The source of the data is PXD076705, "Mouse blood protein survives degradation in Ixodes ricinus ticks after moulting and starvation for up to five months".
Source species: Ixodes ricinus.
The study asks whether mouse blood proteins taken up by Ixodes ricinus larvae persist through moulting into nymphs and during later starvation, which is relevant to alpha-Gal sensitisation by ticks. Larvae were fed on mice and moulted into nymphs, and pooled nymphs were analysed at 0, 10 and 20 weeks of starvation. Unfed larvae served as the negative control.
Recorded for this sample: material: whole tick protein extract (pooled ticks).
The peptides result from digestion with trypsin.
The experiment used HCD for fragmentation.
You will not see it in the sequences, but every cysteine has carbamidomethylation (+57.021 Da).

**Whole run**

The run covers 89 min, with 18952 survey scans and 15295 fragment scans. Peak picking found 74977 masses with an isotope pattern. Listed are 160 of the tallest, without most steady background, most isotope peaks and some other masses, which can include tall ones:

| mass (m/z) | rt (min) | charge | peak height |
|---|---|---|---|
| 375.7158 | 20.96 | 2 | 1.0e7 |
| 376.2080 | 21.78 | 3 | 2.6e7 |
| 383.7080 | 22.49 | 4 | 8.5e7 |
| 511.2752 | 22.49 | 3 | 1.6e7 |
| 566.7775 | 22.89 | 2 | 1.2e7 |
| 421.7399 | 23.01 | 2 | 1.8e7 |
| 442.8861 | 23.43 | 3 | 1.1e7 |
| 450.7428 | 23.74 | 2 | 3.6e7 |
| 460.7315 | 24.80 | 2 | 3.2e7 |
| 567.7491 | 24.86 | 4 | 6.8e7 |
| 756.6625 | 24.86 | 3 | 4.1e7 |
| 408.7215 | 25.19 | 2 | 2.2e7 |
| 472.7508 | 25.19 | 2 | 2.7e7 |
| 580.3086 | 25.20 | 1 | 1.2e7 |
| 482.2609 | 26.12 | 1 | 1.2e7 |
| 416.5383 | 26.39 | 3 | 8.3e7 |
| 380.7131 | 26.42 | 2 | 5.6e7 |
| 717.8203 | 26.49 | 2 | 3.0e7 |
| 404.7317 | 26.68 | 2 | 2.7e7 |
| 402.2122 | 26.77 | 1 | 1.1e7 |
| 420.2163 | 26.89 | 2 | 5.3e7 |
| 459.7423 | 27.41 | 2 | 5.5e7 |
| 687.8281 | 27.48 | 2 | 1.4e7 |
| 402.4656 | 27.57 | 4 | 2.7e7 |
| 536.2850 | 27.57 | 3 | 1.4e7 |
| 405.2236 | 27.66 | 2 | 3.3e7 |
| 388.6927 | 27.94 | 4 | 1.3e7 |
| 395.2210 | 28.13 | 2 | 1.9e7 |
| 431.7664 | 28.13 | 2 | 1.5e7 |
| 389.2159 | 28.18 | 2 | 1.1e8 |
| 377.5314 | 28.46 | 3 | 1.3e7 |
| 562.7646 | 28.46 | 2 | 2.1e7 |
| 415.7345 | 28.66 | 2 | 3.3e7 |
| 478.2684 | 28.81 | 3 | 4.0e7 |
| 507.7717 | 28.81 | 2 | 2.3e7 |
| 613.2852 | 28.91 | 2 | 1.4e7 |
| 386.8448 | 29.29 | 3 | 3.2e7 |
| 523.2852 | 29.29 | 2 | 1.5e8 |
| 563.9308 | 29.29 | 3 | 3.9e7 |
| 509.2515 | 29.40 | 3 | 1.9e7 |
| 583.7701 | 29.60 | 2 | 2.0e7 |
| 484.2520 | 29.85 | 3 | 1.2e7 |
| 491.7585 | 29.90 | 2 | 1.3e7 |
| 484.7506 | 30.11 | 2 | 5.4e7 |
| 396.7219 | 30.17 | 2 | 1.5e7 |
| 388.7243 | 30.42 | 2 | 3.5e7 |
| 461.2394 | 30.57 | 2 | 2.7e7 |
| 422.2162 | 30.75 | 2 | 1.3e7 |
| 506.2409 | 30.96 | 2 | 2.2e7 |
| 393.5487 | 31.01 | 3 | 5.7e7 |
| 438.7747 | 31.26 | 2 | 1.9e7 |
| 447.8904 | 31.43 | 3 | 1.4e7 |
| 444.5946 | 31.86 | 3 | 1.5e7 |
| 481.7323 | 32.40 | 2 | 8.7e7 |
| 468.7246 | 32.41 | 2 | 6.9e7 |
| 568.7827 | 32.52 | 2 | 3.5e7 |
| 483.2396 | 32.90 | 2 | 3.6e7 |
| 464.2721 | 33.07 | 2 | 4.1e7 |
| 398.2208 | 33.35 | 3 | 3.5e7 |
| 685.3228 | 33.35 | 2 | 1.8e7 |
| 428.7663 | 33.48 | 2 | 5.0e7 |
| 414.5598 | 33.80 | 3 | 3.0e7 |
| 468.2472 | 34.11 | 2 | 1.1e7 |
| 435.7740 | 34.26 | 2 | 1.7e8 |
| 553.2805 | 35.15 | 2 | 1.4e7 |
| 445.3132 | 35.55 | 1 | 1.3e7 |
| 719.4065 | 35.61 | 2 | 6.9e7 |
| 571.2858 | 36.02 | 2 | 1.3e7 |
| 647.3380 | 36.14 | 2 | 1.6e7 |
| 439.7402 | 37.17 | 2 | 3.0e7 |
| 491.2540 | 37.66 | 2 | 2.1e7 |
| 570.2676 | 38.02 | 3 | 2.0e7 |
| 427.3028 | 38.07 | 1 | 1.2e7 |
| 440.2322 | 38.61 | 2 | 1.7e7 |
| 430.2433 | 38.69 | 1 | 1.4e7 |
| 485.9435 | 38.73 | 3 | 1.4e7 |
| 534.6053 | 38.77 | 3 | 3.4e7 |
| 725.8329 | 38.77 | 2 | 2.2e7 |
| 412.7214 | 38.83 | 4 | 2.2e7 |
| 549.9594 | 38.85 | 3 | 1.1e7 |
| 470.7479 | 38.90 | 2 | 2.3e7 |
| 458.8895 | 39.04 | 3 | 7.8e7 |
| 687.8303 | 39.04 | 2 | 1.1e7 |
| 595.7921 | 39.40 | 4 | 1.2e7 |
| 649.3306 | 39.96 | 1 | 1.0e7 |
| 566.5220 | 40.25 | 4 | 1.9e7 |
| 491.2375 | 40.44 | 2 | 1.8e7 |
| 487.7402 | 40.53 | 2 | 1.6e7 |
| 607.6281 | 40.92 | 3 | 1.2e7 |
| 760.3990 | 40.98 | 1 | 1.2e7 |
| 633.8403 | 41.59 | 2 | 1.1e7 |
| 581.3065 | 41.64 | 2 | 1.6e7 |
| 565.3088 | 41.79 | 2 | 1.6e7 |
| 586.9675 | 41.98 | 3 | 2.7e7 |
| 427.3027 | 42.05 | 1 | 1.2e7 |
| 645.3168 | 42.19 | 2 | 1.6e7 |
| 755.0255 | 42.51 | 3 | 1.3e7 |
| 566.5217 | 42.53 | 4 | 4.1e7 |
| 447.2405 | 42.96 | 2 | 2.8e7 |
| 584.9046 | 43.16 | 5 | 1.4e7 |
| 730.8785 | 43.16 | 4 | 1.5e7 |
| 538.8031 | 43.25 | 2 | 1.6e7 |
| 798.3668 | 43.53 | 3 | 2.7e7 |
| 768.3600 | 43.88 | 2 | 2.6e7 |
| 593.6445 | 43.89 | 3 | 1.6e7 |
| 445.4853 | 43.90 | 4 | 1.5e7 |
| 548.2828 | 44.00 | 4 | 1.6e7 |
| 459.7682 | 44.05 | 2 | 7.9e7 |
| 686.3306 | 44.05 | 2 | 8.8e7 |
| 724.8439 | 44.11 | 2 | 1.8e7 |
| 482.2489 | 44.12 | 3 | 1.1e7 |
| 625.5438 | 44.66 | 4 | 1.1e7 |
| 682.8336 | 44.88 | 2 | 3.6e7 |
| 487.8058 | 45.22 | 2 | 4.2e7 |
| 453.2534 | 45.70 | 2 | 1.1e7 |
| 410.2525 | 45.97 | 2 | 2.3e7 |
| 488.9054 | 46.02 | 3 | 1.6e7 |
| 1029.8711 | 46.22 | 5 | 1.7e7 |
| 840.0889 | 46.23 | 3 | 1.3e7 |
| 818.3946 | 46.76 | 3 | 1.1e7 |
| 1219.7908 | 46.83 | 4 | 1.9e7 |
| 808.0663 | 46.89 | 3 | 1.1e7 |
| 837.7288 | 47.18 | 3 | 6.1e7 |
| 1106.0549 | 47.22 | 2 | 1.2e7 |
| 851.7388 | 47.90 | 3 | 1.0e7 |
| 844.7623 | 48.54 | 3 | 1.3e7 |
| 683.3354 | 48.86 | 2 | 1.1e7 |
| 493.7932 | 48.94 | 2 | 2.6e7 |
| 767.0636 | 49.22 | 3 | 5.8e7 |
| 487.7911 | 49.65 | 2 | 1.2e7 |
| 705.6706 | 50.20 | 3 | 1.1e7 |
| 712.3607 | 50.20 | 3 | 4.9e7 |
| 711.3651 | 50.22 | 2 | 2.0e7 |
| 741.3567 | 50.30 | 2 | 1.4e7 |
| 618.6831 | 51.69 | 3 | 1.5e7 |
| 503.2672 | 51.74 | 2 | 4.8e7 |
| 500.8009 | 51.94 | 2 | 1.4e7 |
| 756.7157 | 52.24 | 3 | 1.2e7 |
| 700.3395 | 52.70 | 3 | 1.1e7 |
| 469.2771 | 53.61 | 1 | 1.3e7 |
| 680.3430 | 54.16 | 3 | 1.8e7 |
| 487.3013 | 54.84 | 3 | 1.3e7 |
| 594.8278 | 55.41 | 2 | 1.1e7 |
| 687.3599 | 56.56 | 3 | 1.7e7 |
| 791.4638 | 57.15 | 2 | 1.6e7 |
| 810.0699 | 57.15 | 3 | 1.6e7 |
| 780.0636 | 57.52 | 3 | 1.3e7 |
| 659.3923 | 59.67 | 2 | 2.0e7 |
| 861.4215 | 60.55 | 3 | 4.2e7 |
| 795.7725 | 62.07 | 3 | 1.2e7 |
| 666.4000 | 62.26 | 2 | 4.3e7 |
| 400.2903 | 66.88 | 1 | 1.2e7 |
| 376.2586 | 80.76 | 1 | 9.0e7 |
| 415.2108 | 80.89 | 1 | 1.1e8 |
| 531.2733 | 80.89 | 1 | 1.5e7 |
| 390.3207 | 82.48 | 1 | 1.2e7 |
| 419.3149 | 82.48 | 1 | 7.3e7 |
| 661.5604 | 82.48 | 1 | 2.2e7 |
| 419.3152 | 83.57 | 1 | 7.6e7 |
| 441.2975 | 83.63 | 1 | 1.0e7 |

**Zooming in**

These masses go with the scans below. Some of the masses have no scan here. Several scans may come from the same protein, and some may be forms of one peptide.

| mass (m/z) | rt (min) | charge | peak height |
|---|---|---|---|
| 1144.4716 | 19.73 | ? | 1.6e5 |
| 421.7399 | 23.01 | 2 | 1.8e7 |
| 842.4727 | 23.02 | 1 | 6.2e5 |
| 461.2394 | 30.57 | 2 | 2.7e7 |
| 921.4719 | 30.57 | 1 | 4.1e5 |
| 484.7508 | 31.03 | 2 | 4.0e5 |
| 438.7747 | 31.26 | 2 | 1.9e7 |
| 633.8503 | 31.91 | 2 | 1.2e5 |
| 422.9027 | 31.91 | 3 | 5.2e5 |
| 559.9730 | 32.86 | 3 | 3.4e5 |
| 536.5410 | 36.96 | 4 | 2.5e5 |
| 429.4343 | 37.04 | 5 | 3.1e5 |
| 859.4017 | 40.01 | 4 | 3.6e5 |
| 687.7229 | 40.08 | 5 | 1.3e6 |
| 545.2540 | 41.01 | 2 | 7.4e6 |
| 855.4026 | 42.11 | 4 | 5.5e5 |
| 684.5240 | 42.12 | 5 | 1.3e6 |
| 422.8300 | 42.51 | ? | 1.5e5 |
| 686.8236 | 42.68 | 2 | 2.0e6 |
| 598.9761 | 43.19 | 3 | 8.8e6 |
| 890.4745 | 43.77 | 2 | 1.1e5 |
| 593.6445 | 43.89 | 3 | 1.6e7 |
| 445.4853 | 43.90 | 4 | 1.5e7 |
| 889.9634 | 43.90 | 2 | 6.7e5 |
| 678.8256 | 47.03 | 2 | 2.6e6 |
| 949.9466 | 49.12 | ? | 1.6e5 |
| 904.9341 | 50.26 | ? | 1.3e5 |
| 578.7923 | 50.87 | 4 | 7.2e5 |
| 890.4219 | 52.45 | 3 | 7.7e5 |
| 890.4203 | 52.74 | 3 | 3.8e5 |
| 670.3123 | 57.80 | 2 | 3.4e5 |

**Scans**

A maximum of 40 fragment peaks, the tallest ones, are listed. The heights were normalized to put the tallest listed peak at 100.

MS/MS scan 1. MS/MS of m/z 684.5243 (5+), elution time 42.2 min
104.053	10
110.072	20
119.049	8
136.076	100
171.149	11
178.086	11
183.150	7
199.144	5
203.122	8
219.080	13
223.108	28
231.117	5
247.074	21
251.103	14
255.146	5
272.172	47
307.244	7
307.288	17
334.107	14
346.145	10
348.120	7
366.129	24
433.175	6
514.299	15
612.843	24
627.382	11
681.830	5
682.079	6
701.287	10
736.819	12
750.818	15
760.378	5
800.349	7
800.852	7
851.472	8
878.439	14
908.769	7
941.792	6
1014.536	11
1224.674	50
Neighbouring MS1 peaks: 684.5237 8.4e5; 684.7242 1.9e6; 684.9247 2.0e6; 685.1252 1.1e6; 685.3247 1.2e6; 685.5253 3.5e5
Top hit: YSDMVVTTEDGHSFHHDHVPIYSHLLEPR, 0.90
Protein: Putative vitellogenin-2 (V5GJN1)
Ions assigned: 104.05 is imm M | 110.07 is imm H | 136.08 is imm Y | 171.15 is int(VV-CO) | 199.14 is int(VV) | 203.12 is int(MV-CO) | 219.08 is int(DM-CO) | 223.11 is a2 | 231.12 is int(MV) | 247.07 is int(DM) | 251.10 is b2 | 255.15 is y2-NH3 | 272.17 is y2 | 334.11 is int(SDM) | 346.15 is int(DMV) | 348.12 is b3-H2O | 366.13 is b3 | 433.18 is int(SDMV) | 514.30 is y4 | 612.84 is y10++ | 627.38 is y5 | 851.47 is y7 | 908.77 is y23+++ | 941.79 is y24+++ | 1014.54 is y8 | 1224.67 is y10

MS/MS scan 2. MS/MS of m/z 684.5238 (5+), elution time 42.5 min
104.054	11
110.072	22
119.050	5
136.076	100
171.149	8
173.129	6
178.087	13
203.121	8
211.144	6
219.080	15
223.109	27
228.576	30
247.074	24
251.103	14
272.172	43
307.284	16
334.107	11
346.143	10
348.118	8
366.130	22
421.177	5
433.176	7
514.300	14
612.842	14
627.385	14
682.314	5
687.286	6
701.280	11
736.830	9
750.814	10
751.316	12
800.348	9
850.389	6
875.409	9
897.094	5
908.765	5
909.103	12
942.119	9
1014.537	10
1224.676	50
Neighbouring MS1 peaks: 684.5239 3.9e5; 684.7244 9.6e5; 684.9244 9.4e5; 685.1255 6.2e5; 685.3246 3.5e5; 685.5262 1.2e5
Same precursor as scan 1 and at about the same time. The peaks in common include scan 1's b3, y2, y4, y5, y8, y10, y10++ and y23+++.
Top hit: YSDMVVTTEDGHSFHHDHVPIYSHLLEPR, 0.90
Protein: Putative vitellogenin-2 (V5GJN1)
Ions assigned: 104.05 is imm M | 110.07 is imm H | 136.08 is imm Y | 211.14 is int(PI) | 219.08 is int(DM-CO) | 223.11 is a2 | 247.07 is int(DM) | 251.10 is b2 | 272.17 is y2 | 334.11 is int(SDM) | 346.14 is int(DMV) | 348.12 is b3-H2O | 366.13 is b3 | 433.18 is int(SDMV) | 514.30 is y4 | 612.84 is y10++ | 627.39 is y5 | 908.77 is y23+++ | 909.10 is y23+++ isotope | 1014.54 is y8 | 1224.68 is y10

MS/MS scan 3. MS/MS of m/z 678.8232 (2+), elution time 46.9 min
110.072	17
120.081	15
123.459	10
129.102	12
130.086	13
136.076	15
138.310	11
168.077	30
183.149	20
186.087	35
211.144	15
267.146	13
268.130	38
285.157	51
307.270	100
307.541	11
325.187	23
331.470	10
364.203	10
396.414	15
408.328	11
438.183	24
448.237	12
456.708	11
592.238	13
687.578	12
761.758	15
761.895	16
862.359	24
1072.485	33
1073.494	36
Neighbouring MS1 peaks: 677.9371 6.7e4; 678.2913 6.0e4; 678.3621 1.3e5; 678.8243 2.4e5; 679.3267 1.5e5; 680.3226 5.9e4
Top hit: QGVPLNFYCMK, 0.90
Protein: Putative vitellogenin-2 (V5GJN1)
Ions assigned: 120.08 is imm F | 129.10 is y1-H2O | 130.09 is y1-NH3 | 136.08 is imm Y | 168.08 is b2-H2O | 183.15 is int(PL-CO) | 186.09 is b2 | 211.14 is int(PL) | 267.15 is b3-H2O | 268.13 is b3-NH3 | 285.16 is b3 | 325.19 is int(PLN) | 364.20 is b4-H2O | 438.18 is y3 | 862.36 is y6 | 1072.49 is y8 | 1073.49 is y8 isotope

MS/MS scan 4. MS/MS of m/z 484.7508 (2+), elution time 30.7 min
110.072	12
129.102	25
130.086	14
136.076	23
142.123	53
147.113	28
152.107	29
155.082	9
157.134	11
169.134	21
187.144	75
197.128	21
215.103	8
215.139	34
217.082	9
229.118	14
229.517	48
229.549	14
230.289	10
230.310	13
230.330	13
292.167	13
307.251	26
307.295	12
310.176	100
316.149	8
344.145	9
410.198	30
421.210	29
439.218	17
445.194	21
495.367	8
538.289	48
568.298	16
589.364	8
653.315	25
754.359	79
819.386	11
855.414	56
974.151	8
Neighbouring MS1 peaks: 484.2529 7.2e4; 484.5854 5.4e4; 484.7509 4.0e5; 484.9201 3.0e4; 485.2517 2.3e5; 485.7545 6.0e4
Top hit: LTTDVEYK, 0.99
Protein: Putative vitellogenin-2 (V5GJN1)
Ions assigned: 129.10 is y1-H2O | 130.09 is y1-NH3 | 136.08 is imm Y | 147.11 is y1 | 187.14 is a2 | 197.13 is b2-H2O | 215.10 is int(DV) | 215.14 is b2 | 217.08 is int(TD) | 229.12 is int(VE) | 292.17 is y2-H2O | 310.18 is y2 | 316.15 is int(TDV) | 344.15 is int(DVE) | 421.21 is y3-H2O | 439.22 is y3 | 445.19 is int(TDVE) | 538.29 is y4 | 653.32 is y5 | 754.36 is y6 | 855.41 is y7

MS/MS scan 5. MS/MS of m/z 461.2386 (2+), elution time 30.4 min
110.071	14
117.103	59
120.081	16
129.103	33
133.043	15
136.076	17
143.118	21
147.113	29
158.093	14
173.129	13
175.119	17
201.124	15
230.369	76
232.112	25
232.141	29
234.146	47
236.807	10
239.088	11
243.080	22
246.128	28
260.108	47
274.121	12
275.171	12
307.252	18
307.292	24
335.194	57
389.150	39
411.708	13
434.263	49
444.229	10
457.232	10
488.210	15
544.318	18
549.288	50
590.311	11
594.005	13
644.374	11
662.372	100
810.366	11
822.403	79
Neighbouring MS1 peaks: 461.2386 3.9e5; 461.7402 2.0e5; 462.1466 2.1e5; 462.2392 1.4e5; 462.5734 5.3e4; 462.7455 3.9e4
Top hit: VCLDVTSK, 0.99
Protein: Putative vitellogenin-2 (V5GJN1)
Ions assigned: 129.10 is y1-H2O | 133.04 is imm C(cam) | 147.11 is y1 | 173.13 is int(VT-CO) | 201.12 is int(VT) | 232.11 is a2 | 234.15 is y2 | 246.13 is int(CL-CO) | 260.11 is b2 | 274.12 is int(CL) | 335.19 is y3 | 389.15 is int(CLD) | 411.71 is y7++ | 434.26 is y4 | 549.29 is y5 | 662.37 is y6 | 822.40 is y7

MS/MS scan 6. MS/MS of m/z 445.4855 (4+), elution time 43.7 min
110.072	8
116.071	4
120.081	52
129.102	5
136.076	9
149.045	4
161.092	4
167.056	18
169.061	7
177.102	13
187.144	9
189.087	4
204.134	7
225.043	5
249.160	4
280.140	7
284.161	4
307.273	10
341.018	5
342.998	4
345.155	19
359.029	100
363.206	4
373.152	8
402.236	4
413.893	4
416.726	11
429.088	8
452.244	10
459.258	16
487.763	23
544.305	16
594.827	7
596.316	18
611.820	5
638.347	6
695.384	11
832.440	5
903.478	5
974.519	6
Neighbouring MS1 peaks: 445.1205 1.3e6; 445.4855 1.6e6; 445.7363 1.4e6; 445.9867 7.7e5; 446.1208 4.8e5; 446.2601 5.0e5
Top hit: EGGFLSTLAAHVHGPTGK, 0.99
Protein: Putative vitellogenin-2 (V5GJN1)
Ions assigned: 110.07 is imm H | 120.08 is imm F | 129.10 is y1-H2O | 161.09 is int(ST-CO) | 169.06 is b2-H2O | 189.09 is int(ST) | 204.13 is y2 | 280.14 is int(AAH) | 363.21 is y11+++ | 373.15 is b4-H2O | 402.24 is y4 | 416.73 is y8++ | 452.24 is y9++ | 459.26 is y5 | 487.76 is y10++ | 544.31 is y11++ | 594.83 is y12++ | 596.32 is y6 | 638.35 is y13++ | 695.38 is y7 | 832.44 is y8 | 903.48 is y9 | 974.52 is y10

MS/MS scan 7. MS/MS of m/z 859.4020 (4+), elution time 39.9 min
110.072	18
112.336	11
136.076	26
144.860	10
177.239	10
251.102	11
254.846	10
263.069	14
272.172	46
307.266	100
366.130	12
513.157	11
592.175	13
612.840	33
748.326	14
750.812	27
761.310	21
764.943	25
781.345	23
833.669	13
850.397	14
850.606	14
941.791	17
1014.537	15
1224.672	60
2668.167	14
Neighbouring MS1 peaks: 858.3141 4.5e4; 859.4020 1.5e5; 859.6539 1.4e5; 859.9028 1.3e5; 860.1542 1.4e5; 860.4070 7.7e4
Against scan 1, the neutral mass is about 15.99 Da heavier. The peaks in common include scan 1's b2, b3, y2, y8, y10, y10++ and y24+++.
Top hit: YSDM[Oxidation]VVTTEDGHSFHHDHVPIYSHLLEPR, 0.90
Protein: Putative vitellogenin-2 (V5GJN1)
Ions assigned: 110.07 is imm H | 136.08 is imm Y | 251.10 is b2 | 263.07 is int(DM[Oxidation]) | 272.17 is y2 | 366.13 is b3 | 612.84 is y10++ | 941.79 is y24+++ | 1014.54 is y8 | 1224.67 is y10

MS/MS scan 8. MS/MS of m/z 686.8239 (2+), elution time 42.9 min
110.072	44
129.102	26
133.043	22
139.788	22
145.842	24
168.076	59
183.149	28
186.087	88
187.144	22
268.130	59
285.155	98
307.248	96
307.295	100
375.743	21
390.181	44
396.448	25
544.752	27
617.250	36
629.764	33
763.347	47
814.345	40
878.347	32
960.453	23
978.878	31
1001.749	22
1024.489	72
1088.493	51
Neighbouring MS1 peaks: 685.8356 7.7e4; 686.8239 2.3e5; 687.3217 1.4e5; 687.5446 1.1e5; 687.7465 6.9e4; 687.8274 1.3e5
Relative to scan 3, the neutral mass is about 16.00 Da heavier. Recurring here: that scan's b2 and b3. Moved by the same mass: that scan's y6 to 878.35, y8 to 1088.49.
Top hit: QGVPLNFYCM[Oxidation]K, 0.90
Protein: Putative vitellogenin-2 (V5GJN1)
Ions assigned: 129.10 is y1-H2O | 133.04 is imm C(cam) | 168.08 is b2-H2O | 186.09 is b2 | 268.13 is b3-NH3 | 285.16 is b3 | 390.18 is y3-CH4SO | 544.75 is y8++ | 617.25 is y4 | 878.35 is y6 | 1024.49 is y8-CH4SO | 1088.49 is y8

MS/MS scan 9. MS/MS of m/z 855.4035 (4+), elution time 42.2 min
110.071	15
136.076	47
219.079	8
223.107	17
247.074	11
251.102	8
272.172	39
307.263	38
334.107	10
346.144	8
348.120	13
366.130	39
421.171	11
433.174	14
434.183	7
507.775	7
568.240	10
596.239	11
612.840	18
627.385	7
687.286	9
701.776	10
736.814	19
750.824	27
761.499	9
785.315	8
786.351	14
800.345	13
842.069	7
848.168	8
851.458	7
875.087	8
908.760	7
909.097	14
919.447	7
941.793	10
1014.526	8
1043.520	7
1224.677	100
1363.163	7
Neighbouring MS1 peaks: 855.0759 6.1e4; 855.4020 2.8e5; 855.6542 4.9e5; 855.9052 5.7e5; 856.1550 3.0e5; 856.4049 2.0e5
The same neutral mass as scan 1, at another charge and at about the same time. Shared peaks include scan 1's b3, y2, y5, y8, y10, y10++, y23+++ and y24+++.
Top hit: YSDMVVTTEDGHSFHHDHVPIYSHLLEPR, 0.90
Protein: Putative vitellogenin-2 (V5GJN1)
Ions assigned: 110.07 is imm H | 136.08 is imm Y | 219.08 is int(DM-CO) | 223.11 is a2 | 247.07 is int(DM) | 251.10 is b2 | 272.17 is y2 | 334.11 is int(SDM) | 346.14 is int(DMV) | 348.12 is b3-H2O | 366.13 is b3 | 433.17 is int(SDMV) | 507.78 is y8++ | 568.24 is a5 | 596.24 is b5 | 612.84 is y10++ | 627.39 is y5 | 875.09 is y22+++ | 908.76 is y23+++ | 909.10 is y23+++ isotope | 941.79 is y24+++ | 1014.53 is y8 | 1224.68 is y10

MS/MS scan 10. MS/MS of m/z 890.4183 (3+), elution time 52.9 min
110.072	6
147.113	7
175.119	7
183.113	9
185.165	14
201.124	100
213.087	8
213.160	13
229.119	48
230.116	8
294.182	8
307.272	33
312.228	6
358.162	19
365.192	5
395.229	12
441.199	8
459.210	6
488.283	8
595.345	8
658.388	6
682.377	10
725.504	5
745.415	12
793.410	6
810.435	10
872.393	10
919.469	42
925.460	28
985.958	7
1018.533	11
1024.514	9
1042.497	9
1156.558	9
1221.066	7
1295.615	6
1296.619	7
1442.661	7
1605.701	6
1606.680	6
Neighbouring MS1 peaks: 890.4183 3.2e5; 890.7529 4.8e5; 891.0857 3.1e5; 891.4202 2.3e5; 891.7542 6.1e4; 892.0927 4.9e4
Top hit: DIETQLNLHYGSNCVDQSSITFK, 0.50; alternatively DLETQLNLHYGSNCVDQSSITFK, 0.50
The sequence fits with Ile and with Leu.
Protein: Putative vitellogenin-2 (V5GJN1)
Ions assigned, assuming the first: 110.07 is imm H | 147.11 is y1 | 201.12 is a2 | 229.12 is b2 | 230.12 is int(TQ) | 294.18 is y2 | 358.16 is b3 | 365.19 is int(NLH) | 395.23 is y3 | 441.20 is b4-H2O | 459.21 is b4 | 595.35 is y5 | 682.38 is y6 | 793.41 is y7-NH3 | 810.44 is y7 | 925.46 is y8 | 1156.56 is y20++ | 1221.07 is y21++ | 1442.66 is y13

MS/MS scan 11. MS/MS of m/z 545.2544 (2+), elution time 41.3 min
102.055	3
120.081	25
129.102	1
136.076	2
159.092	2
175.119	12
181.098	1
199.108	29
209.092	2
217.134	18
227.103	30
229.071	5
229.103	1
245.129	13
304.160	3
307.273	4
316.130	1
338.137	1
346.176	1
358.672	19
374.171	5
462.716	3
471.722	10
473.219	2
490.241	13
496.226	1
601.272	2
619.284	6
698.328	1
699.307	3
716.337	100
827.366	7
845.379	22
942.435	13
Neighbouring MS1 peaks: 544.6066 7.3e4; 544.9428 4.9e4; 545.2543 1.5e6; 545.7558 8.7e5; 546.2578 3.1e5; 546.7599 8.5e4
Top hit: FPEPEWER, 0.99
Protein: Putative vitellogenin-2 (V5GJN1)
Ions assigned: 102.06 is imm E | 120.08 is imm F | 159.09 is imm W | 175.12 is y1 | 199.11 is int(PE-CO) | 209.09 is int(PE-H2O) | 217.13 is a2 | 227.10 is int(PE) | 245.13 is b2 | 304.16 is y2 | 316.13 is int(EW) | 346.18 is a3 | 358.67 is y5++ | 374.17 is b3 | 462.72 is y7-H2O++ | 471.72 is y7++ | 473.22 is y3-NH3 | 490.24 is y3 | 601.27 is y4-H2O | 619.28 is y4 | 698.33 is y5-H2O | 699.31 is y5-NH3 | 716.34 is y5 | 827.37 is y6-H2O | 845.38 is y6 | 942.44 is y7

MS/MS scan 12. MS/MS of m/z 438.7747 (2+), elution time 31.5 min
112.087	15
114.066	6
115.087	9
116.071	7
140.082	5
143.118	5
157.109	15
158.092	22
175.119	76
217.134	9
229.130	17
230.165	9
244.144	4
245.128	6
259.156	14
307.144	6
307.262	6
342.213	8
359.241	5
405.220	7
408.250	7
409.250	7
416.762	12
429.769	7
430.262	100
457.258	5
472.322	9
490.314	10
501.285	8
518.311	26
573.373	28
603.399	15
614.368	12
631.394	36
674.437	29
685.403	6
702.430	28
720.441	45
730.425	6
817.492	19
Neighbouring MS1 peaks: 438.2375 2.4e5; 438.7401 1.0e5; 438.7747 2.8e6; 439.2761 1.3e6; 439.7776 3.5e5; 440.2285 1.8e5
Top hit: RFTILAR, 0.99
Protein: Putative vitellogenin-2 (V5GJN1)
Ions assigned: 112.09 is imm R-NH3 | 157.11 is y1-H2O | 158.09 is y1-NH3 | 175.12 is y1 | 229.13 is y2-NH3 | 342.21 is y3-NH3 | 359.24 is y3 | 405.22 is b3 | 429.77 is p-H2O++ | 430.26 is p-NH3++ | 472.32 is y4 | 490.31 is a4 | 501.29 is b4-NH3 | 518.31 is b4 | 573.37 is y5 | 603.40 is a5 | 614.37 is b5-NH3 | 631.39 is b5 | 674.44 is a6 | 685.40 is b6-NH3 | 702.43 is b6 | 720.44 is y6

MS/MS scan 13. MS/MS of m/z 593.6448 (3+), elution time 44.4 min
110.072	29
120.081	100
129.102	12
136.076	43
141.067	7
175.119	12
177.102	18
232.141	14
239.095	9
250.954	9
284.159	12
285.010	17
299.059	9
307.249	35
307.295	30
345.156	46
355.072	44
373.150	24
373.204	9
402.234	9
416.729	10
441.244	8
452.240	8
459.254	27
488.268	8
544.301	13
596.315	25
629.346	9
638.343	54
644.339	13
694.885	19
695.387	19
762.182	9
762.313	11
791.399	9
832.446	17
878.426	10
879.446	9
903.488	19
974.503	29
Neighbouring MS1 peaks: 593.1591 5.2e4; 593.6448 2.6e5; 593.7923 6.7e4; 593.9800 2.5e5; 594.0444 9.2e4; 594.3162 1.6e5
The same neutral mass as scan 6, at another charge. Recurring here: scan 6's y7, y8, y8++, y9, y9++, y10, y11++ and y13++.
Top hit: EGGFLSTLAAHVHGPTGK, 0.99
Protein: Putative vitellogenin-2 (V5GJN1)
Ions assigned: 110.07 is imm H | 120.08 is imm F | 129.10 is y1-H2O | 373.15 is b4-H2O | 402.23 is y4 | 416.73 is y8++ | 441.24 is y5-H2O | 452.24 is y9++ | 459.25 is y5 | 544.30 is y11++ | 596.32 is y6 | 629.35 is y13-H2O++ | 638.34 is y13++ | 694.89 is y14++ | 695.39 is y7 | 832.45 is y8 | 903.49 is y9 | 974.50 is y10

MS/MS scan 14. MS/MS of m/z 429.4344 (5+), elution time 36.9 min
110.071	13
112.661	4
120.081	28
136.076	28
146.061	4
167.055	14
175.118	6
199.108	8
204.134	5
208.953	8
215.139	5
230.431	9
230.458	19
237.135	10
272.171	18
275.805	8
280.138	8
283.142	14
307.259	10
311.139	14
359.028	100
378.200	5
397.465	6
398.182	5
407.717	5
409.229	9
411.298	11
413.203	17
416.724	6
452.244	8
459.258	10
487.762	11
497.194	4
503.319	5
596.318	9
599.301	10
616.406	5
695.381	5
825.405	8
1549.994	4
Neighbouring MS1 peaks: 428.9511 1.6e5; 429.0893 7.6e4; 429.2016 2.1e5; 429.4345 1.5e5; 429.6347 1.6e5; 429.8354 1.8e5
Relative to scan 6, the neutral mass is about 364.22 Da heavier. Shared peaks include that scan's y2, y5, y6, y7, y8++, y9++ and y10++.
Top hit: VHKEGGFLSTLAAHVHGPTGK, 0.90
Protein: Putative vitellogenin-2 (V5GJN1)
Ions assigned: 110.07 is imm H | 120.08 is imm F | 204.13 is y2 | 237.14 is b2 | 280.14 is int(AAH) | 378.20 is b7++ | 407.72 is y8-H2O++ | 416.72 is y8++ | 452.24 is y9++ | 459.26 is y5 | 487.76 is y10++ | 596.32 is y6 | 695.38 is y7

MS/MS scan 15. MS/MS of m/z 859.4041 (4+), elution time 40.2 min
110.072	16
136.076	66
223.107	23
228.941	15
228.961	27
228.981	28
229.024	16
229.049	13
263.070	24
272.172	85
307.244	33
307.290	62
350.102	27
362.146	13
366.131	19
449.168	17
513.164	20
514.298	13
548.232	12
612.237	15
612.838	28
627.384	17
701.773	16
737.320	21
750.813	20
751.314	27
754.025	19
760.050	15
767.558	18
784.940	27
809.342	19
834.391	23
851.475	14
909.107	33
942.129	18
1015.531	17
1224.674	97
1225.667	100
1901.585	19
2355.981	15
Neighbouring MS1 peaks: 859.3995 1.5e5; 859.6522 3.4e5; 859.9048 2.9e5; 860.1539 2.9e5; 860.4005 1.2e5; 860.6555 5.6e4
Same precursor as scan 7 and at about the same time. Shared peaks include that scan's b3, y2, y10 and y10++.
Top hit: YSDM[Oxidation]VVTTEDGHSFHHDHVPIYSHLLEPR, 0.90
Protein: Putative vitellogenin-2 (V5GJN1)
Ions assigned: 110.07 is imm H | 136.08 is imm Y | 223.11 is a2 | 272.17 is y2 | 350.10 is int(SDM[Oxidation]) | 366.13 is b3 | 449.17 is b4-CH4SO | 513.16 is b4 | 514.30 is y4 | 548.23 is b5-CH4SO | 612.24 is b5 | 612.84 is y10++ | 627.38 is y5 | 760.05 is y19+++ | 851.48 is y7 | 1224.67 is y10 | 1225.67 is y10 isotope

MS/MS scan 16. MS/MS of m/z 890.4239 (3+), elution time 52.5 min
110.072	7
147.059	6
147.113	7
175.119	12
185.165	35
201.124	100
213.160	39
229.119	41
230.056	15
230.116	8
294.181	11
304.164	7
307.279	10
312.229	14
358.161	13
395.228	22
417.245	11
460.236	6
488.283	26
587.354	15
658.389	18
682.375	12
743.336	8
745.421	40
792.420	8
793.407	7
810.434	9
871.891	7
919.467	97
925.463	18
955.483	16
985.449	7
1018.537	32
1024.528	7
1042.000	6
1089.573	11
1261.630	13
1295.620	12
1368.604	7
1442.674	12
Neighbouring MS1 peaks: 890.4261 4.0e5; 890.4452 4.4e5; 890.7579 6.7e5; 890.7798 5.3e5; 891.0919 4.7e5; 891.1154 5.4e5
Top hit: DIETQLNLHYGSNCVDQSSITFK, 0.50; alternatively DLETQLNLHYGSNCVDQSSITFK, 0.50
The sequence fits with Ile and with Leu.
Protein: Putative vitellogenin-2 (V5GJN1)
Ions assigned, assuming the first: 110.07 is imm H | 147.11 is y1 | 201.12 is a2 | 229.12 is b2 | 294.18 is y2 | 358.16 is b3 | 395.23 is y3 | 682.38 is y6 | 792.42 is y7-H2O | 793.41 is y7-NH3 | 810.43 is y7 | 871.89 is y15++ | 925.46 is y8 | 985.45 is y17++ | 1024.53 is y9 | 1042.00 is y18++ | 1368.60 is y12-NH3 | 1442.67 is y13

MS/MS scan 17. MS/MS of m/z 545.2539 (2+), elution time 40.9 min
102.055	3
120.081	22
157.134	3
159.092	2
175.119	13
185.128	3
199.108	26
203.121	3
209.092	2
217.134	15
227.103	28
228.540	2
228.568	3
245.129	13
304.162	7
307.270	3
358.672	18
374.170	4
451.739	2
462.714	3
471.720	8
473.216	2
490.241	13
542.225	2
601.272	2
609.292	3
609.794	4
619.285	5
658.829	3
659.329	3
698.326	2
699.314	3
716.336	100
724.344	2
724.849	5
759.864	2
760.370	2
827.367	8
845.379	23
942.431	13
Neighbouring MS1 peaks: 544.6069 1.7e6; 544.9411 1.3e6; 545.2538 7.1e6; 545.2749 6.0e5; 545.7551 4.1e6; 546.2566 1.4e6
Same precursor as scan 11 and at about the same time. Recurring here: that scan's y2, y3, y4, y5, y5++, y6, y7 and y7++.
Top hit: FPEPEWER, 0.99
Protein: Putative vitellogenin-2 (V5GJN1)
Ions assigned: 102.06 is imm E | 120.08 is imm F | 159.09 is imm W | 175.12 is y1 | 199.11 is int(PE-CO) | 209.09 is int(PE-H2O) | 217.13 is a2 | 227.10 is int(PE) | 245.13 is b2 | 304.16 is y2 | 358.67 is y5++ | 374.17 is b3 | 462.71 is y7-H2O++ | 471.72 is y7++ | 473.22 is y3-NH3 | 490.24 is y3 | 542.23 is int(EPEW) | 601.27 is y4-H2O | 619.29 is y4 | 698.33 is y5-H2O | 699.31 is y5-NH3 | 716.34 is y5 | 827.37 is y6-H2O | 845.38 is y6 | 942.43 is y7

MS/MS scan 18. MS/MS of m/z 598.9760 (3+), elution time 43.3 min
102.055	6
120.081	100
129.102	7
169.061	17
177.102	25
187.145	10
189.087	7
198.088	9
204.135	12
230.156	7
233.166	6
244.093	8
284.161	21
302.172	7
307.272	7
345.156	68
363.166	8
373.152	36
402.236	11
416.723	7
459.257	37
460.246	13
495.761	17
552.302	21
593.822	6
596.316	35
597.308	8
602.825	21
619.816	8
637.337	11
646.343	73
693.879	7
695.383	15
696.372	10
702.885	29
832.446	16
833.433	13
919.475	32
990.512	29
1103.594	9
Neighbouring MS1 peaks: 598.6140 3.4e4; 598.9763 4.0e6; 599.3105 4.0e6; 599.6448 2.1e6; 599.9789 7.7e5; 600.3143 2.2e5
Top hit: unidentified

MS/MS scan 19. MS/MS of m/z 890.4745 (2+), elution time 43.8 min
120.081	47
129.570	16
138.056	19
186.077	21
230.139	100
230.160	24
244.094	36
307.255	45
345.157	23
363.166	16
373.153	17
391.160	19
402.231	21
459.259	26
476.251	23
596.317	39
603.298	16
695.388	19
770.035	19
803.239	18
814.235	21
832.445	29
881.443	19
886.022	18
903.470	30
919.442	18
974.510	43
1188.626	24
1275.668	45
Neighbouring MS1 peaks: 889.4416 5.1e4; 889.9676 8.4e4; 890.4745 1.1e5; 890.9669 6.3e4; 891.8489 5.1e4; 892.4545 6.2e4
Top hit: EGGFLSTLAAHVHGPTGK isolated at M+1, 0.90
Protein: Putative vitellogenin-2 (V5GJN1)
Ions assigned: 120.08 is imm F | 244.09 is b3 | 363.17 is a4 | 373.15 is b4-H2O | 391.16 is b4 | 402.23 is y4 | 459.26 is y5 | 596.32 is y6 | 695.39 is y7 | 832.45 is y8 | 881.44 is p-NH3++ | 903.47 is y9 | 974.51 is y10 | 1188.63 is y12 | 1275.67 is y13

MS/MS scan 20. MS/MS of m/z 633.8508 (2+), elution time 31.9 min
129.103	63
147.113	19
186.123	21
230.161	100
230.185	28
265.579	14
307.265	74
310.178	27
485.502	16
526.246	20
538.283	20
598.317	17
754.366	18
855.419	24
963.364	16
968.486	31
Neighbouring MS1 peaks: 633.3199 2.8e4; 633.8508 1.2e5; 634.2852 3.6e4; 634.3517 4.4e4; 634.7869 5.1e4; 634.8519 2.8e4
Against scan 4, the neutral mass is about 298.20 Da heavier. The peaks in common include scan 4's y1, y2, y4, y6 and y7.
Top hit: LGKLTTDVEYK, 0.99
Protein: Putative vitellogenin-2 (V5GJN1)
Ions assigned: 129.10 is y1-H2O | 147.11 is y1 | 310.18 is y2 | 538.28 is y4 | 754.37 is y6 | 855.42 is y7 | 968.49 is y8

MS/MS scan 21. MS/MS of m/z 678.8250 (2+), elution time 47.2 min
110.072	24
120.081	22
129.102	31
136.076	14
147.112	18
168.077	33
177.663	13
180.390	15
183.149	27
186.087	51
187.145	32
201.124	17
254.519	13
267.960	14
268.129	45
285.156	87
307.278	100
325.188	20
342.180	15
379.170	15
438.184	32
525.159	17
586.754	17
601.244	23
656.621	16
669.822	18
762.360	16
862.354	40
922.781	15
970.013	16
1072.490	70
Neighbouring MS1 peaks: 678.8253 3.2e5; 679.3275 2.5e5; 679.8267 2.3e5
Same precursor as scan 3 and at about the same time. The peaks in common include scan 3's b2, b3, y3, y6 and y8.
Top hit: QGVPLNFYCMK, 0.99
Protein: Putative vitellogenin-2 (V5GJN1)
Ions assigned: 120.08 is imm F | 129.10 is y1-H2O | 136.08 is imm Y | 147.11 is y1 | 168.08 is b2-H2O | 186.09 is b2 | 268.13 is b3-NH3 | 285.16 is b3 | 325.19 is int(PLN) | 438.18 is y3 | 601.24 is y4 | 669.82 is p-H2O++ | 862.35 is y6 | 1072.49 is y8

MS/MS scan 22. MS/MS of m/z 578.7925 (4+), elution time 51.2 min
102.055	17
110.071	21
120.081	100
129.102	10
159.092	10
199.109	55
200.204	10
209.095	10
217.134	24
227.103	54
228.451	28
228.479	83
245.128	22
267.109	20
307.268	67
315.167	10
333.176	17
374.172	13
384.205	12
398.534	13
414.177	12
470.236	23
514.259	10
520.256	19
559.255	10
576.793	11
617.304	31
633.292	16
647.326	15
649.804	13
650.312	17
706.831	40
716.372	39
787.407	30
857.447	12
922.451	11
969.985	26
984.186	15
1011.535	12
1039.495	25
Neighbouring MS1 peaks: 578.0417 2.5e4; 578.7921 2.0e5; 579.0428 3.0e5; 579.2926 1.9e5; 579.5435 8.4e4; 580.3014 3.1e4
Against scan 11, this peptide measures about 1222.65 Da heavier. The peaks in common include that scan's b2 and b3. Moved by the same mass, divided by the ion's charge: scan 11's y5++ to 969.99 (y16++ here).
Top hit: FPEPEWERLNNLAVFHEGK, 0.99
Protein: Putative vitellogenin-2 (V5GJN1)
Ions assigned: 102.06 is imm E | 110.07 is imm H | 120.08 is imm F | 129.10 is y1-H2O | 159.09 is imm W | 199.11 is int(PE-CO) | 217.13 is a2 | 227.10 is int(PE) | 245.13 is b2 | 267.11 is int(HE) | 315.17 is y3-H2O | 333.18 is y3 | 374.17 is b3 | 384.21 is int(VFH) | 414.18 is int(FHE) | 470.24 is y4 | 617.30 is y5 | 649.80 is b10++ | 706.83 is b11++ | 716.37 is y6 | 787.41 is y7 | 969.99 is y16++

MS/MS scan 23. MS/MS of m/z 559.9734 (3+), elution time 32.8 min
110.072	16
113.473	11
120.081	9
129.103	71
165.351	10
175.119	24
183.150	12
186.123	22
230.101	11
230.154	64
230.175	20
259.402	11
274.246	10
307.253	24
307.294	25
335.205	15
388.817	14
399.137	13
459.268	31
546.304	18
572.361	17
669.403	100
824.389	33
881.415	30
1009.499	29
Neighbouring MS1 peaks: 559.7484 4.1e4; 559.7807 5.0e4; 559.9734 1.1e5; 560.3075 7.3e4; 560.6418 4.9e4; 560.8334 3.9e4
Top hit: [Gln->pyro-Glu]-QIRENAEGKPLGINR, 0.90
Protein: Putative vitellogenin-2 (V5GJN1)
Ions assigned: 175.12 is y1 | 186.12 is int(GK) | 335.21 is y6++ | 459.27 is y4 | 669.40 is y6 | 824.39 is b7 | 881.42 is b8 | 1009.50 is b9

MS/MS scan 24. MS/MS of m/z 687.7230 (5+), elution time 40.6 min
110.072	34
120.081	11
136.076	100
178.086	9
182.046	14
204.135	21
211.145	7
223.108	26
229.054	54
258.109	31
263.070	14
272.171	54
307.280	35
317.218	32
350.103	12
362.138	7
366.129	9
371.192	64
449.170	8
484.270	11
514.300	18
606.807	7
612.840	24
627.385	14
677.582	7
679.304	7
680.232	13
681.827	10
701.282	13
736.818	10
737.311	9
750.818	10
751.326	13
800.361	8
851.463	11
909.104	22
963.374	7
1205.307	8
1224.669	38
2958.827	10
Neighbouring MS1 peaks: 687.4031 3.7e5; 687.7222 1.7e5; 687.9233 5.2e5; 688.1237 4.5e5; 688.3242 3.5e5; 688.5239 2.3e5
The same neutral mass as scan 7, in a different charge state. The peaks in common include that scan's b3, y2, y10 and y10++.
Top hit: YSDM[Oxidation]VVTTEDGHSFHHDHVPIYSHLLEPR, 0.55
Protein: Putative vitellogenin-2 (V5GJN1), if the peptide is right
Ions assigned: 110.07 is imm H | 120.08 is imm F | 136.08 is imm Y | 211.15 is int(PI) | 223.11 is a2 | 263.07 is int(DM[Oxidation]) | 272.17 is y2 | 350.10 is int(SDM[Oxidation]) | 362.14 is int(DM[Oxidation]V) | 366.13 is b3 | 449.17 is int(SDM[Oxidation]V) | 514.30 is y4 | 612.84 is y10++ | 627.39 is y5 | 851.46 is y7 | 1224.67 is y10

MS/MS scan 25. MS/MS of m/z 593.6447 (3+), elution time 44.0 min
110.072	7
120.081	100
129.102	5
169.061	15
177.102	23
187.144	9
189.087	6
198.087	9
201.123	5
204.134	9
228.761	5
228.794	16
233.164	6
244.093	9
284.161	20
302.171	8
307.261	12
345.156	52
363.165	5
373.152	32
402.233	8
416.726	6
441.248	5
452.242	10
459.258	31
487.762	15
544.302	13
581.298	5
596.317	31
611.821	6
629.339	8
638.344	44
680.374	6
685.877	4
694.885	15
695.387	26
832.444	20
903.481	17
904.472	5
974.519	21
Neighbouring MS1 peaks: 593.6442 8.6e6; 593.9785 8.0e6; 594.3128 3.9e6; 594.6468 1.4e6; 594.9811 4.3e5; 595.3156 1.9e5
Same precursor as scan 13 and at about the same time. The peaks in common include that scan's y8, y8++, y9, y9++, y10, y11++, y13++ and y14++.
Top hit: EGGFLSTLAAHVHGPTGK, 0.99
Protein: Putative vitellogenin-2 (V5GJN1)
Ions assigned: 110.07 is imm H | 120.08 is imm F | 129.10 is y1-H2O | 169.06 is b2-H2O | 189.09 is int(ST) | 201.12 is int(LS) | 204.13 is y2 | 244.09 is b3 | 284.16 is int(LST-H2O) | 302.17 is int(LST) | 373.15 is b4-H2O | 402.23 is y4 | 416.73 is y8++ | 441.25 is y5-H2O | 452.24 is y9++ | 459.26 is y5 | 487.76 is y10++ | 544.30 is y11++ | 596.32 is y6 | 629.34 is y13-H2O++ | 638.34 is y13++ | 685.88 is y14-H2O++ | 694.89 is y14++ | 695.39 is y7 | 832.44 is y8 | 903.48 is y9 | 974.52 is y10

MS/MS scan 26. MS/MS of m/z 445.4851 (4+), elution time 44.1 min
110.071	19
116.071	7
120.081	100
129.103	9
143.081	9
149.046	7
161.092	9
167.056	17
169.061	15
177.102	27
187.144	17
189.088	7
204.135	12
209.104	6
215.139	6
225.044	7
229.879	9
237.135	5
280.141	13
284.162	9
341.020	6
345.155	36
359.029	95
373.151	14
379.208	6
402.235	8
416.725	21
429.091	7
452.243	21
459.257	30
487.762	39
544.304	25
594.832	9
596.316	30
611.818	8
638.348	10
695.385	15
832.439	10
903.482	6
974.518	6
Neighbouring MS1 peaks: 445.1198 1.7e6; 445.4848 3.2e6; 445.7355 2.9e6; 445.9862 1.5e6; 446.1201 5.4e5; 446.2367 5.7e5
The same neutral mass as scan 25, at another charge and at about the same time. Recurring here: that scan's y8, y8++, y9, y9++, y10, y10++, y11++ and y13++.
Top hit: EGGFLSTLAAHVHGPTGK, 0.99
Protein: Putative vitellogenin-2 (V5GJN1)
Ions assigned: 110.07 is imm H | 120.08 is imm F | 129.10 is y1-H2O | 143.08 is int(AA) | 161.09 is int(ST-CO) | 169.06 is b2-H2O | 187.14 is int(TL-CO) | 189.09 is int(ST) | 204.14 is y2 | 209.10 is int(AH) | 215.14 is int(TL) | 237.14 is int(HV) | 280.14 is int(AAH) | 373.15 is b4-H2O | 379.21 is int(AAHV) | 402.24 is y4 | 416.73 is y8++ | 452.24 is y9++ | 459.26 is y5 | 487.76 is y10++ | 544.30 is y11++ | 594.83 is y12++ | 596.32 is y6 | 638.35 is y13++ | 695.39 is y7 | 832.44 is y8 | 903.48 is y9 | 974.52 is y10

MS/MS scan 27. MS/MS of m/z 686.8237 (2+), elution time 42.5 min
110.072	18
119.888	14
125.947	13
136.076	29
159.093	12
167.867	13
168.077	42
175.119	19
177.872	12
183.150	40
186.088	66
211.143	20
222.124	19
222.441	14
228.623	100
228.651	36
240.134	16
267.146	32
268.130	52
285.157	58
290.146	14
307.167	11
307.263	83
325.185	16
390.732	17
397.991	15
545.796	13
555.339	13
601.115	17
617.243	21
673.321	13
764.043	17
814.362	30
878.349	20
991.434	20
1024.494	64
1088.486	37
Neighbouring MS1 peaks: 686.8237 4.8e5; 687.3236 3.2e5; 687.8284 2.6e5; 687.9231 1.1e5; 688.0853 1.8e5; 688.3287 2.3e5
Same precursor as scan 8 and at about the same time. The peaks in common include scan 8's b2, b3, y4, y6 and y8.
Top hit: QGVPLNFYCM[Oxidation]K, 0.99
Protein: Putative vitellogenin-2 (V5GJN1)
Ions assigned: 136.08 is imm Y | 168.08 is b2-H2O | 186.09 is b2 | 267.15 is b3-H2O | 268.13 is b3-NH3 | 285.16 is b3 | 325.19 is int(PLN) | 617.24 is y4 | 878.35 is y6 | 991.43 is y7 | 1024.49 is y8-CH4SO | 1088.49 is y8

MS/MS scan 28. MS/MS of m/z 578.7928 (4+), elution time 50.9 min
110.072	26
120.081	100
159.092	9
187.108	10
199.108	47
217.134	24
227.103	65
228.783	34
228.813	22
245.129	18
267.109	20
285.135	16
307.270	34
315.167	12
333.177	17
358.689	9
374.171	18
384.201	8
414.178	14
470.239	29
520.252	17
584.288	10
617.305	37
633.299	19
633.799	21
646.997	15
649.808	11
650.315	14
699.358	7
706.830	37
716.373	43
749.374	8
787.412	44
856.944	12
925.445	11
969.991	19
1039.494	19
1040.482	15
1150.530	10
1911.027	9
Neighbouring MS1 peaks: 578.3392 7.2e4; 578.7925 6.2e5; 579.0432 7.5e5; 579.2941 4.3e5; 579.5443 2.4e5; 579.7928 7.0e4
The same precursor as scan 22 and at about the same time. Recurring here: scan 22's b10++, b11++, y3, y4, y5, y6, y7 and y16++.
Top hit: FPEPEWERLNNLAVFHEGK, 0.99
Protein: Putative vitellogenin-2 (V5GJN1)
Ions assigned: 110.07 is imm H | 120.08 is imm F | 159.09 is imm W | 187.11 is y2-NH3 | 199.11 is int(PE-CO) | 217.13 is a2 | 227.10 is int(PE) | 245.13 is b2 | 267.11 is int(HE) | 285.14 is int(FH) | 315.17 is y3-H2O | 333.18 is y3 | 358.69 is y6++ | 374.17 is b3 | 384.20 is int(VFH) | 414.18 is int(FHE) | 470.24 is y4 | 617.31 is y5 | 647.00 is y16+++ | 649.81 is b10++ | 650.32 is b10++ isotope | 699.36 is y6-NH3 | 706.83 is b11++ | 716.37 is y6 | 787.41 is y7 | 856.94 is y14++ | 969.99 is y16++

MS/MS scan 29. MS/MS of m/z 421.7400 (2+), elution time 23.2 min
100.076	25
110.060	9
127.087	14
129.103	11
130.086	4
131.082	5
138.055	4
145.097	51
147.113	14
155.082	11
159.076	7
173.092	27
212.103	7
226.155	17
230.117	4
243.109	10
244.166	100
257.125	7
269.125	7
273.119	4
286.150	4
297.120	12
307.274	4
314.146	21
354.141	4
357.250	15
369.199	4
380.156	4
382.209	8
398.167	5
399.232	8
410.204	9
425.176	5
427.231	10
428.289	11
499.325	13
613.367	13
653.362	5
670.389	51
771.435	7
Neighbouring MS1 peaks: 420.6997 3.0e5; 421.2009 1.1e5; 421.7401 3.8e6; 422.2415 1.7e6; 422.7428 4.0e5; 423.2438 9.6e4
Top hit: ATGNAALPK, 0.99
Protein: Putative vitellogenin-2 (V5GJN1)
Ions assigned: 129.10 is y1-H2O | 130.09 is y1-NH3 | 131.08 is int(TG-CO) | 145.10 is a2 | 147.11 is y1 | 155.08 is b2-H2O | 159.08 is int(TG) | 173.09 is b2 | 212.10 is b3-H2O | 226.16 is y2-H2O | 230.12 is b3 | 243.11 is int(GNA) | 244.17 is y2 | 257.13 is int(NAA) | 273.12 is int(TGN) | 314.15 is int(GNAA) | 357.25 is y3 | 398.17 is b5-NH3 | 428.29 is y4 | 499.33 is y5 | 613.37 is y6 | 653.36 is y7-NH3 | 670.39 is y7 | 771.44 is y8

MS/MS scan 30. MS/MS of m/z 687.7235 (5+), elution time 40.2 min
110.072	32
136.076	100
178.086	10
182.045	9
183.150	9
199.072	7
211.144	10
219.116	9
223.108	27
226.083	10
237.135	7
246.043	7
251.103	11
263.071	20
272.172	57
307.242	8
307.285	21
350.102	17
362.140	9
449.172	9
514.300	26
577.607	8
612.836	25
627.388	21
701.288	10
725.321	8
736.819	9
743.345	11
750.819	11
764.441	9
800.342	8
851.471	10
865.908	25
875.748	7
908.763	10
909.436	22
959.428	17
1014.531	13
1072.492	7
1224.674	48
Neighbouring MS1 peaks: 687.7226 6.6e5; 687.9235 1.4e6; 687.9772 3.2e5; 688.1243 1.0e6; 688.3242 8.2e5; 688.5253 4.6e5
The same neutral mass as scan 7, at another charge and at about the same time. Recurring here: scan 7's b2, y2, y8, y10 and y10++.
Top hit: YSDM[Oxidation]VVTTEDGHSFHHDHVPIYSHLLEPR, 0.85
Protein: Putative vitellogenin-2 (V5GJN1)
Ions assigned: 110.07 is imm H | 136.08 is imm Y | 183.15 is int(PI-CO) | 211.14 is int(PI) | 223.11 is a2 | 237.14 is int(HV) | 251.10 is b2 | 263.07 is int(DM[Oxidation]) | 272.17 is y2 | 350.10 is int(SDM[Oxidation]) | 362.14 is int(DM[Oxidation]V) | 449.17 is int(SDM[Oxidation]V) | 514.30 is y4 | 612.84 is y10++ | 627.39 is y5 | 764.44 is y6 | 851.47 is y7 | 908.76 is y23+++ | 1014.53 is y8 | 1224.67 is y10

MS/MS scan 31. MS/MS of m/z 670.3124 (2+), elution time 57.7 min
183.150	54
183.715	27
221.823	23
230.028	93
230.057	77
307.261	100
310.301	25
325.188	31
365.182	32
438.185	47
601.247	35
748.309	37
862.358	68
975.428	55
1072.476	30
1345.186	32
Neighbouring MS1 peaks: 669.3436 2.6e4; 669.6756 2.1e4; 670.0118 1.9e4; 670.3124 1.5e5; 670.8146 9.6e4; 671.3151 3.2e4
Compared with scan 3, this peptide measures about 17.02 Da lighter. The peaks in common include that scan's y3, y6 and y8.
Top hit: [Gln->pyro-Glu]-QGVPLNFYCMK, 0.99
Protein: Putative vitellogenin-2 (V5GJN1)
Ions assigned: 325.19 is int(PLN) | 365.18 is b4 | 438.19 is y3 | 601.25 is y4 | 748.31 is y5 | 862.36 is y6 | 975.43 is y7 | 1072.48 is y8

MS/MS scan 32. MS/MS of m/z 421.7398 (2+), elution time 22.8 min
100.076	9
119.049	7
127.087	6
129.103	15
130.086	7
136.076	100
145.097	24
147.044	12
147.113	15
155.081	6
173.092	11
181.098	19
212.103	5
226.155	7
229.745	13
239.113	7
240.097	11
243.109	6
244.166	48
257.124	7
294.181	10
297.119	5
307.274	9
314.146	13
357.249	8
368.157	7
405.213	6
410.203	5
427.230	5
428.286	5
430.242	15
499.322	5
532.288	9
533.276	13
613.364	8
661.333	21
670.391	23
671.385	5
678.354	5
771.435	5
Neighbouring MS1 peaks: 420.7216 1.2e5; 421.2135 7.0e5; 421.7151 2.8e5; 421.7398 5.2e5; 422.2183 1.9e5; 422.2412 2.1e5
Same precursor as scan 29 and at about the same time. The peaks in common include scan 29's y1, y2, y3, y4, y5, y6, y7 and y8.
Top hit: ATGNAALPK, 0.99
Protein: Putative vitellogenin-2 (V5GJN1)
Ions assigned: 129.10 is y1-H2O | 130.09 is y1-NH3 | 145.10 is a2 | 147.11 is y1 | 155.08 is b2-H2O | 173.09 is b2 | 212.10 is b3-H2O | 226.16 is y2-H2O | 243.11 is int(GNA) | 244.17 is y2 | 257.12 is int(NAA) | 314.15 is int(GNAA) | 357.25 is y3 | 428.29 is y4 | 499.32 is y5 | 613.36 is y6 | 670.39 is y7 | 678.35 is b8-H2O | 771.44 is y8

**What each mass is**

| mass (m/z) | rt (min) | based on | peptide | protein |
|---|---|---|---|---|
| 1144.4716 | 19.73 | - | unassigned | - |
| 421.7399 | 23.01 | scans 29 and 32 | ATGNAALPK | Putative vitellogenin-2 (V5GJN1) |
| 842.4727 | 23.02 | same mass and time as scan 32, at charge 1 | ATGNAALPK | Putative vitellogenin-2 (V5GJN1) |
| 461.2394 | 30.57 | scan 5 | VCLDVTSK | Putative vitellogenin-2 (V5GJN1) |
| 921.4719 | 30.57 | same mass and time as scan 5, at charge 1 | VCLDVTSK | Putative vitellogenin-2 (V5GJN1) |
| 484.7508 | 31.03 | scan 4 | LTTDVEYK | Putative vitellogenin-2 (V5GJN1) |
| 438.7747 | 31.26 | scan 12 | RFTILAR | Putative vitellogenin-2 (V5GJN1) |
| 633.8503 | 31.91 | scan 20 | LGKLTTDVEYK | Putative vitellogenin-2 (V5GJN1) |
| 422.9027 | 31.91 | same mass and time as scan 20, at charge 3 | LGKLTTDVEYK | Putative vitellogenin-2 (V5GJN1) |
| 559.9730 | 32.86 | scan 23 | [Gln->pyro-Glu]-QIRENAEGKPLGINR | Putative vitellogenin-2 (V5GJN1) |
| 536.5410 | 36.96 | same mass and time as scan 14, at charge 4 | VHKEGGFLSTLAAHVHGPTGK | Putative vitellogenin-2 (V5GJN1) |
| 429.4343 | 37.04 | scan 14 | VHKEGGFLSTLAAHVHGPTGK | Putative vitellogenin-2 (V5GJN1) |
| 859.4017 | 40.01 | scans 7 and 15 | YSDM[Oxidation]VVTTEDGHSFHHDHVPIYSHLLEPR | Putative vitellogenin-2 (V5GJN1) |
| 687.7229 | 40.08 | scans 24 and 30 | YSDM[Oxidation]VVTTEDGHSFHHDHVPIYSHLLEPR | Putative vitellogenin-2 (V5GJN1) |
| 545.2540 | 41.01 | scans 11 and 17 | FPEPEWER | Putative vitellogenin-2 (V5GJN1) |
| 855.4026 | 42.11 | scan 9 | YSDMVVTTEDGHSFHHDHVPIYSHLLEPR | Putative vitellogenin-2 (V5GJN1) |
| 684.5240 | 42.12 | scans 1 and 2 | YSDMVVTTEDGHSFHHDHVPIYSHLLEPR | Putative vitellogenin-2 (V5GJN1) |
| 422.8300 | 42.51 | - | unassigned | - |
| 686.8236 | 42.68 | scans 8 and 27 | QGVPLNFYCM[Oxidation]K | Putative vitellogenin-2 (V5GJN1) |
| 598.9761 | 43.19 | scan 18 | unassigned | - |
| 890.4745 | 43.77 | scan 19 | EGGFLSTLAAHVHGPTGK isolated at M+1 | Putative vitellogenin-2 (V5GJN1) |
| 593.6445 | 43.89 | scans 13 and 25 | EGGFLSTLAAHVHGPTGK | Putative vitellogenin-2 (V5GJN1) |
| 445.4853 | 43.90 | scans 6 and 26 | EGGFLSTLAAHVHGPTGK | Putative vitellogenin-2 (V5GJN1) |
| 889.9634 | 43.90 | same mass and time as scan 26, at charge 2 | EGGFLSTLAAHVHGPTGK | Putative vitellogenin-2 (V5GJN1) |
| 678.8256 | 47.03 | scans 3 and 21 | QGVPLNFYCMK | Putative vitellogenin-2 (V5GJN1) |
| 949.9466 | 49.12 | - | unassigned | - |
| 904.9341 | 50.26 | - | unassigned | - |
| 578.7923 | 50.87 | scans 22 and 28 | FPEPEWERLNNLAVFHEGK | Putative vitellogenin-2 (V5GJN1) |
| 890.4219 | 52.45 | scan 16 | DIETQLNLHYGSNCVDQSSITFK (I or L uncertain) | Putative vitellogenin-2 (V5GJN1) |
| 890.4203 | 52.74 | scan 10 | DIETQLNLHYGSNCVDQSSITFK (I or L uncertain) | Putative vitellogenin-2 (V5GJN1) |
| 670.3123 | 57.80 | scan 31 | [Gln->pyro-Glu]-QGVPLNFYCMK | Putative vitellogenin-2 (V5GJN1) |

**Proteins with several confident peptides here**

- Scans 1, 2, 3, 4, 5, 6, 7, 8, 9, 10, 11, 12, 13, 14, 15, 16, 17, 19, 20, 21, 22, 23, 25, 26, 27, 28, 29, 30, 31 and 32: 13 peptides of Putative vitellogenin-2 (V5GJN1). These scans cover residues 1135-1184, 1196-1210, 1229-1239, 1247-1257, 1273-1293, 1306-1334 and 1391-1406 of its 1537 residues. Scan 24 may belong here too.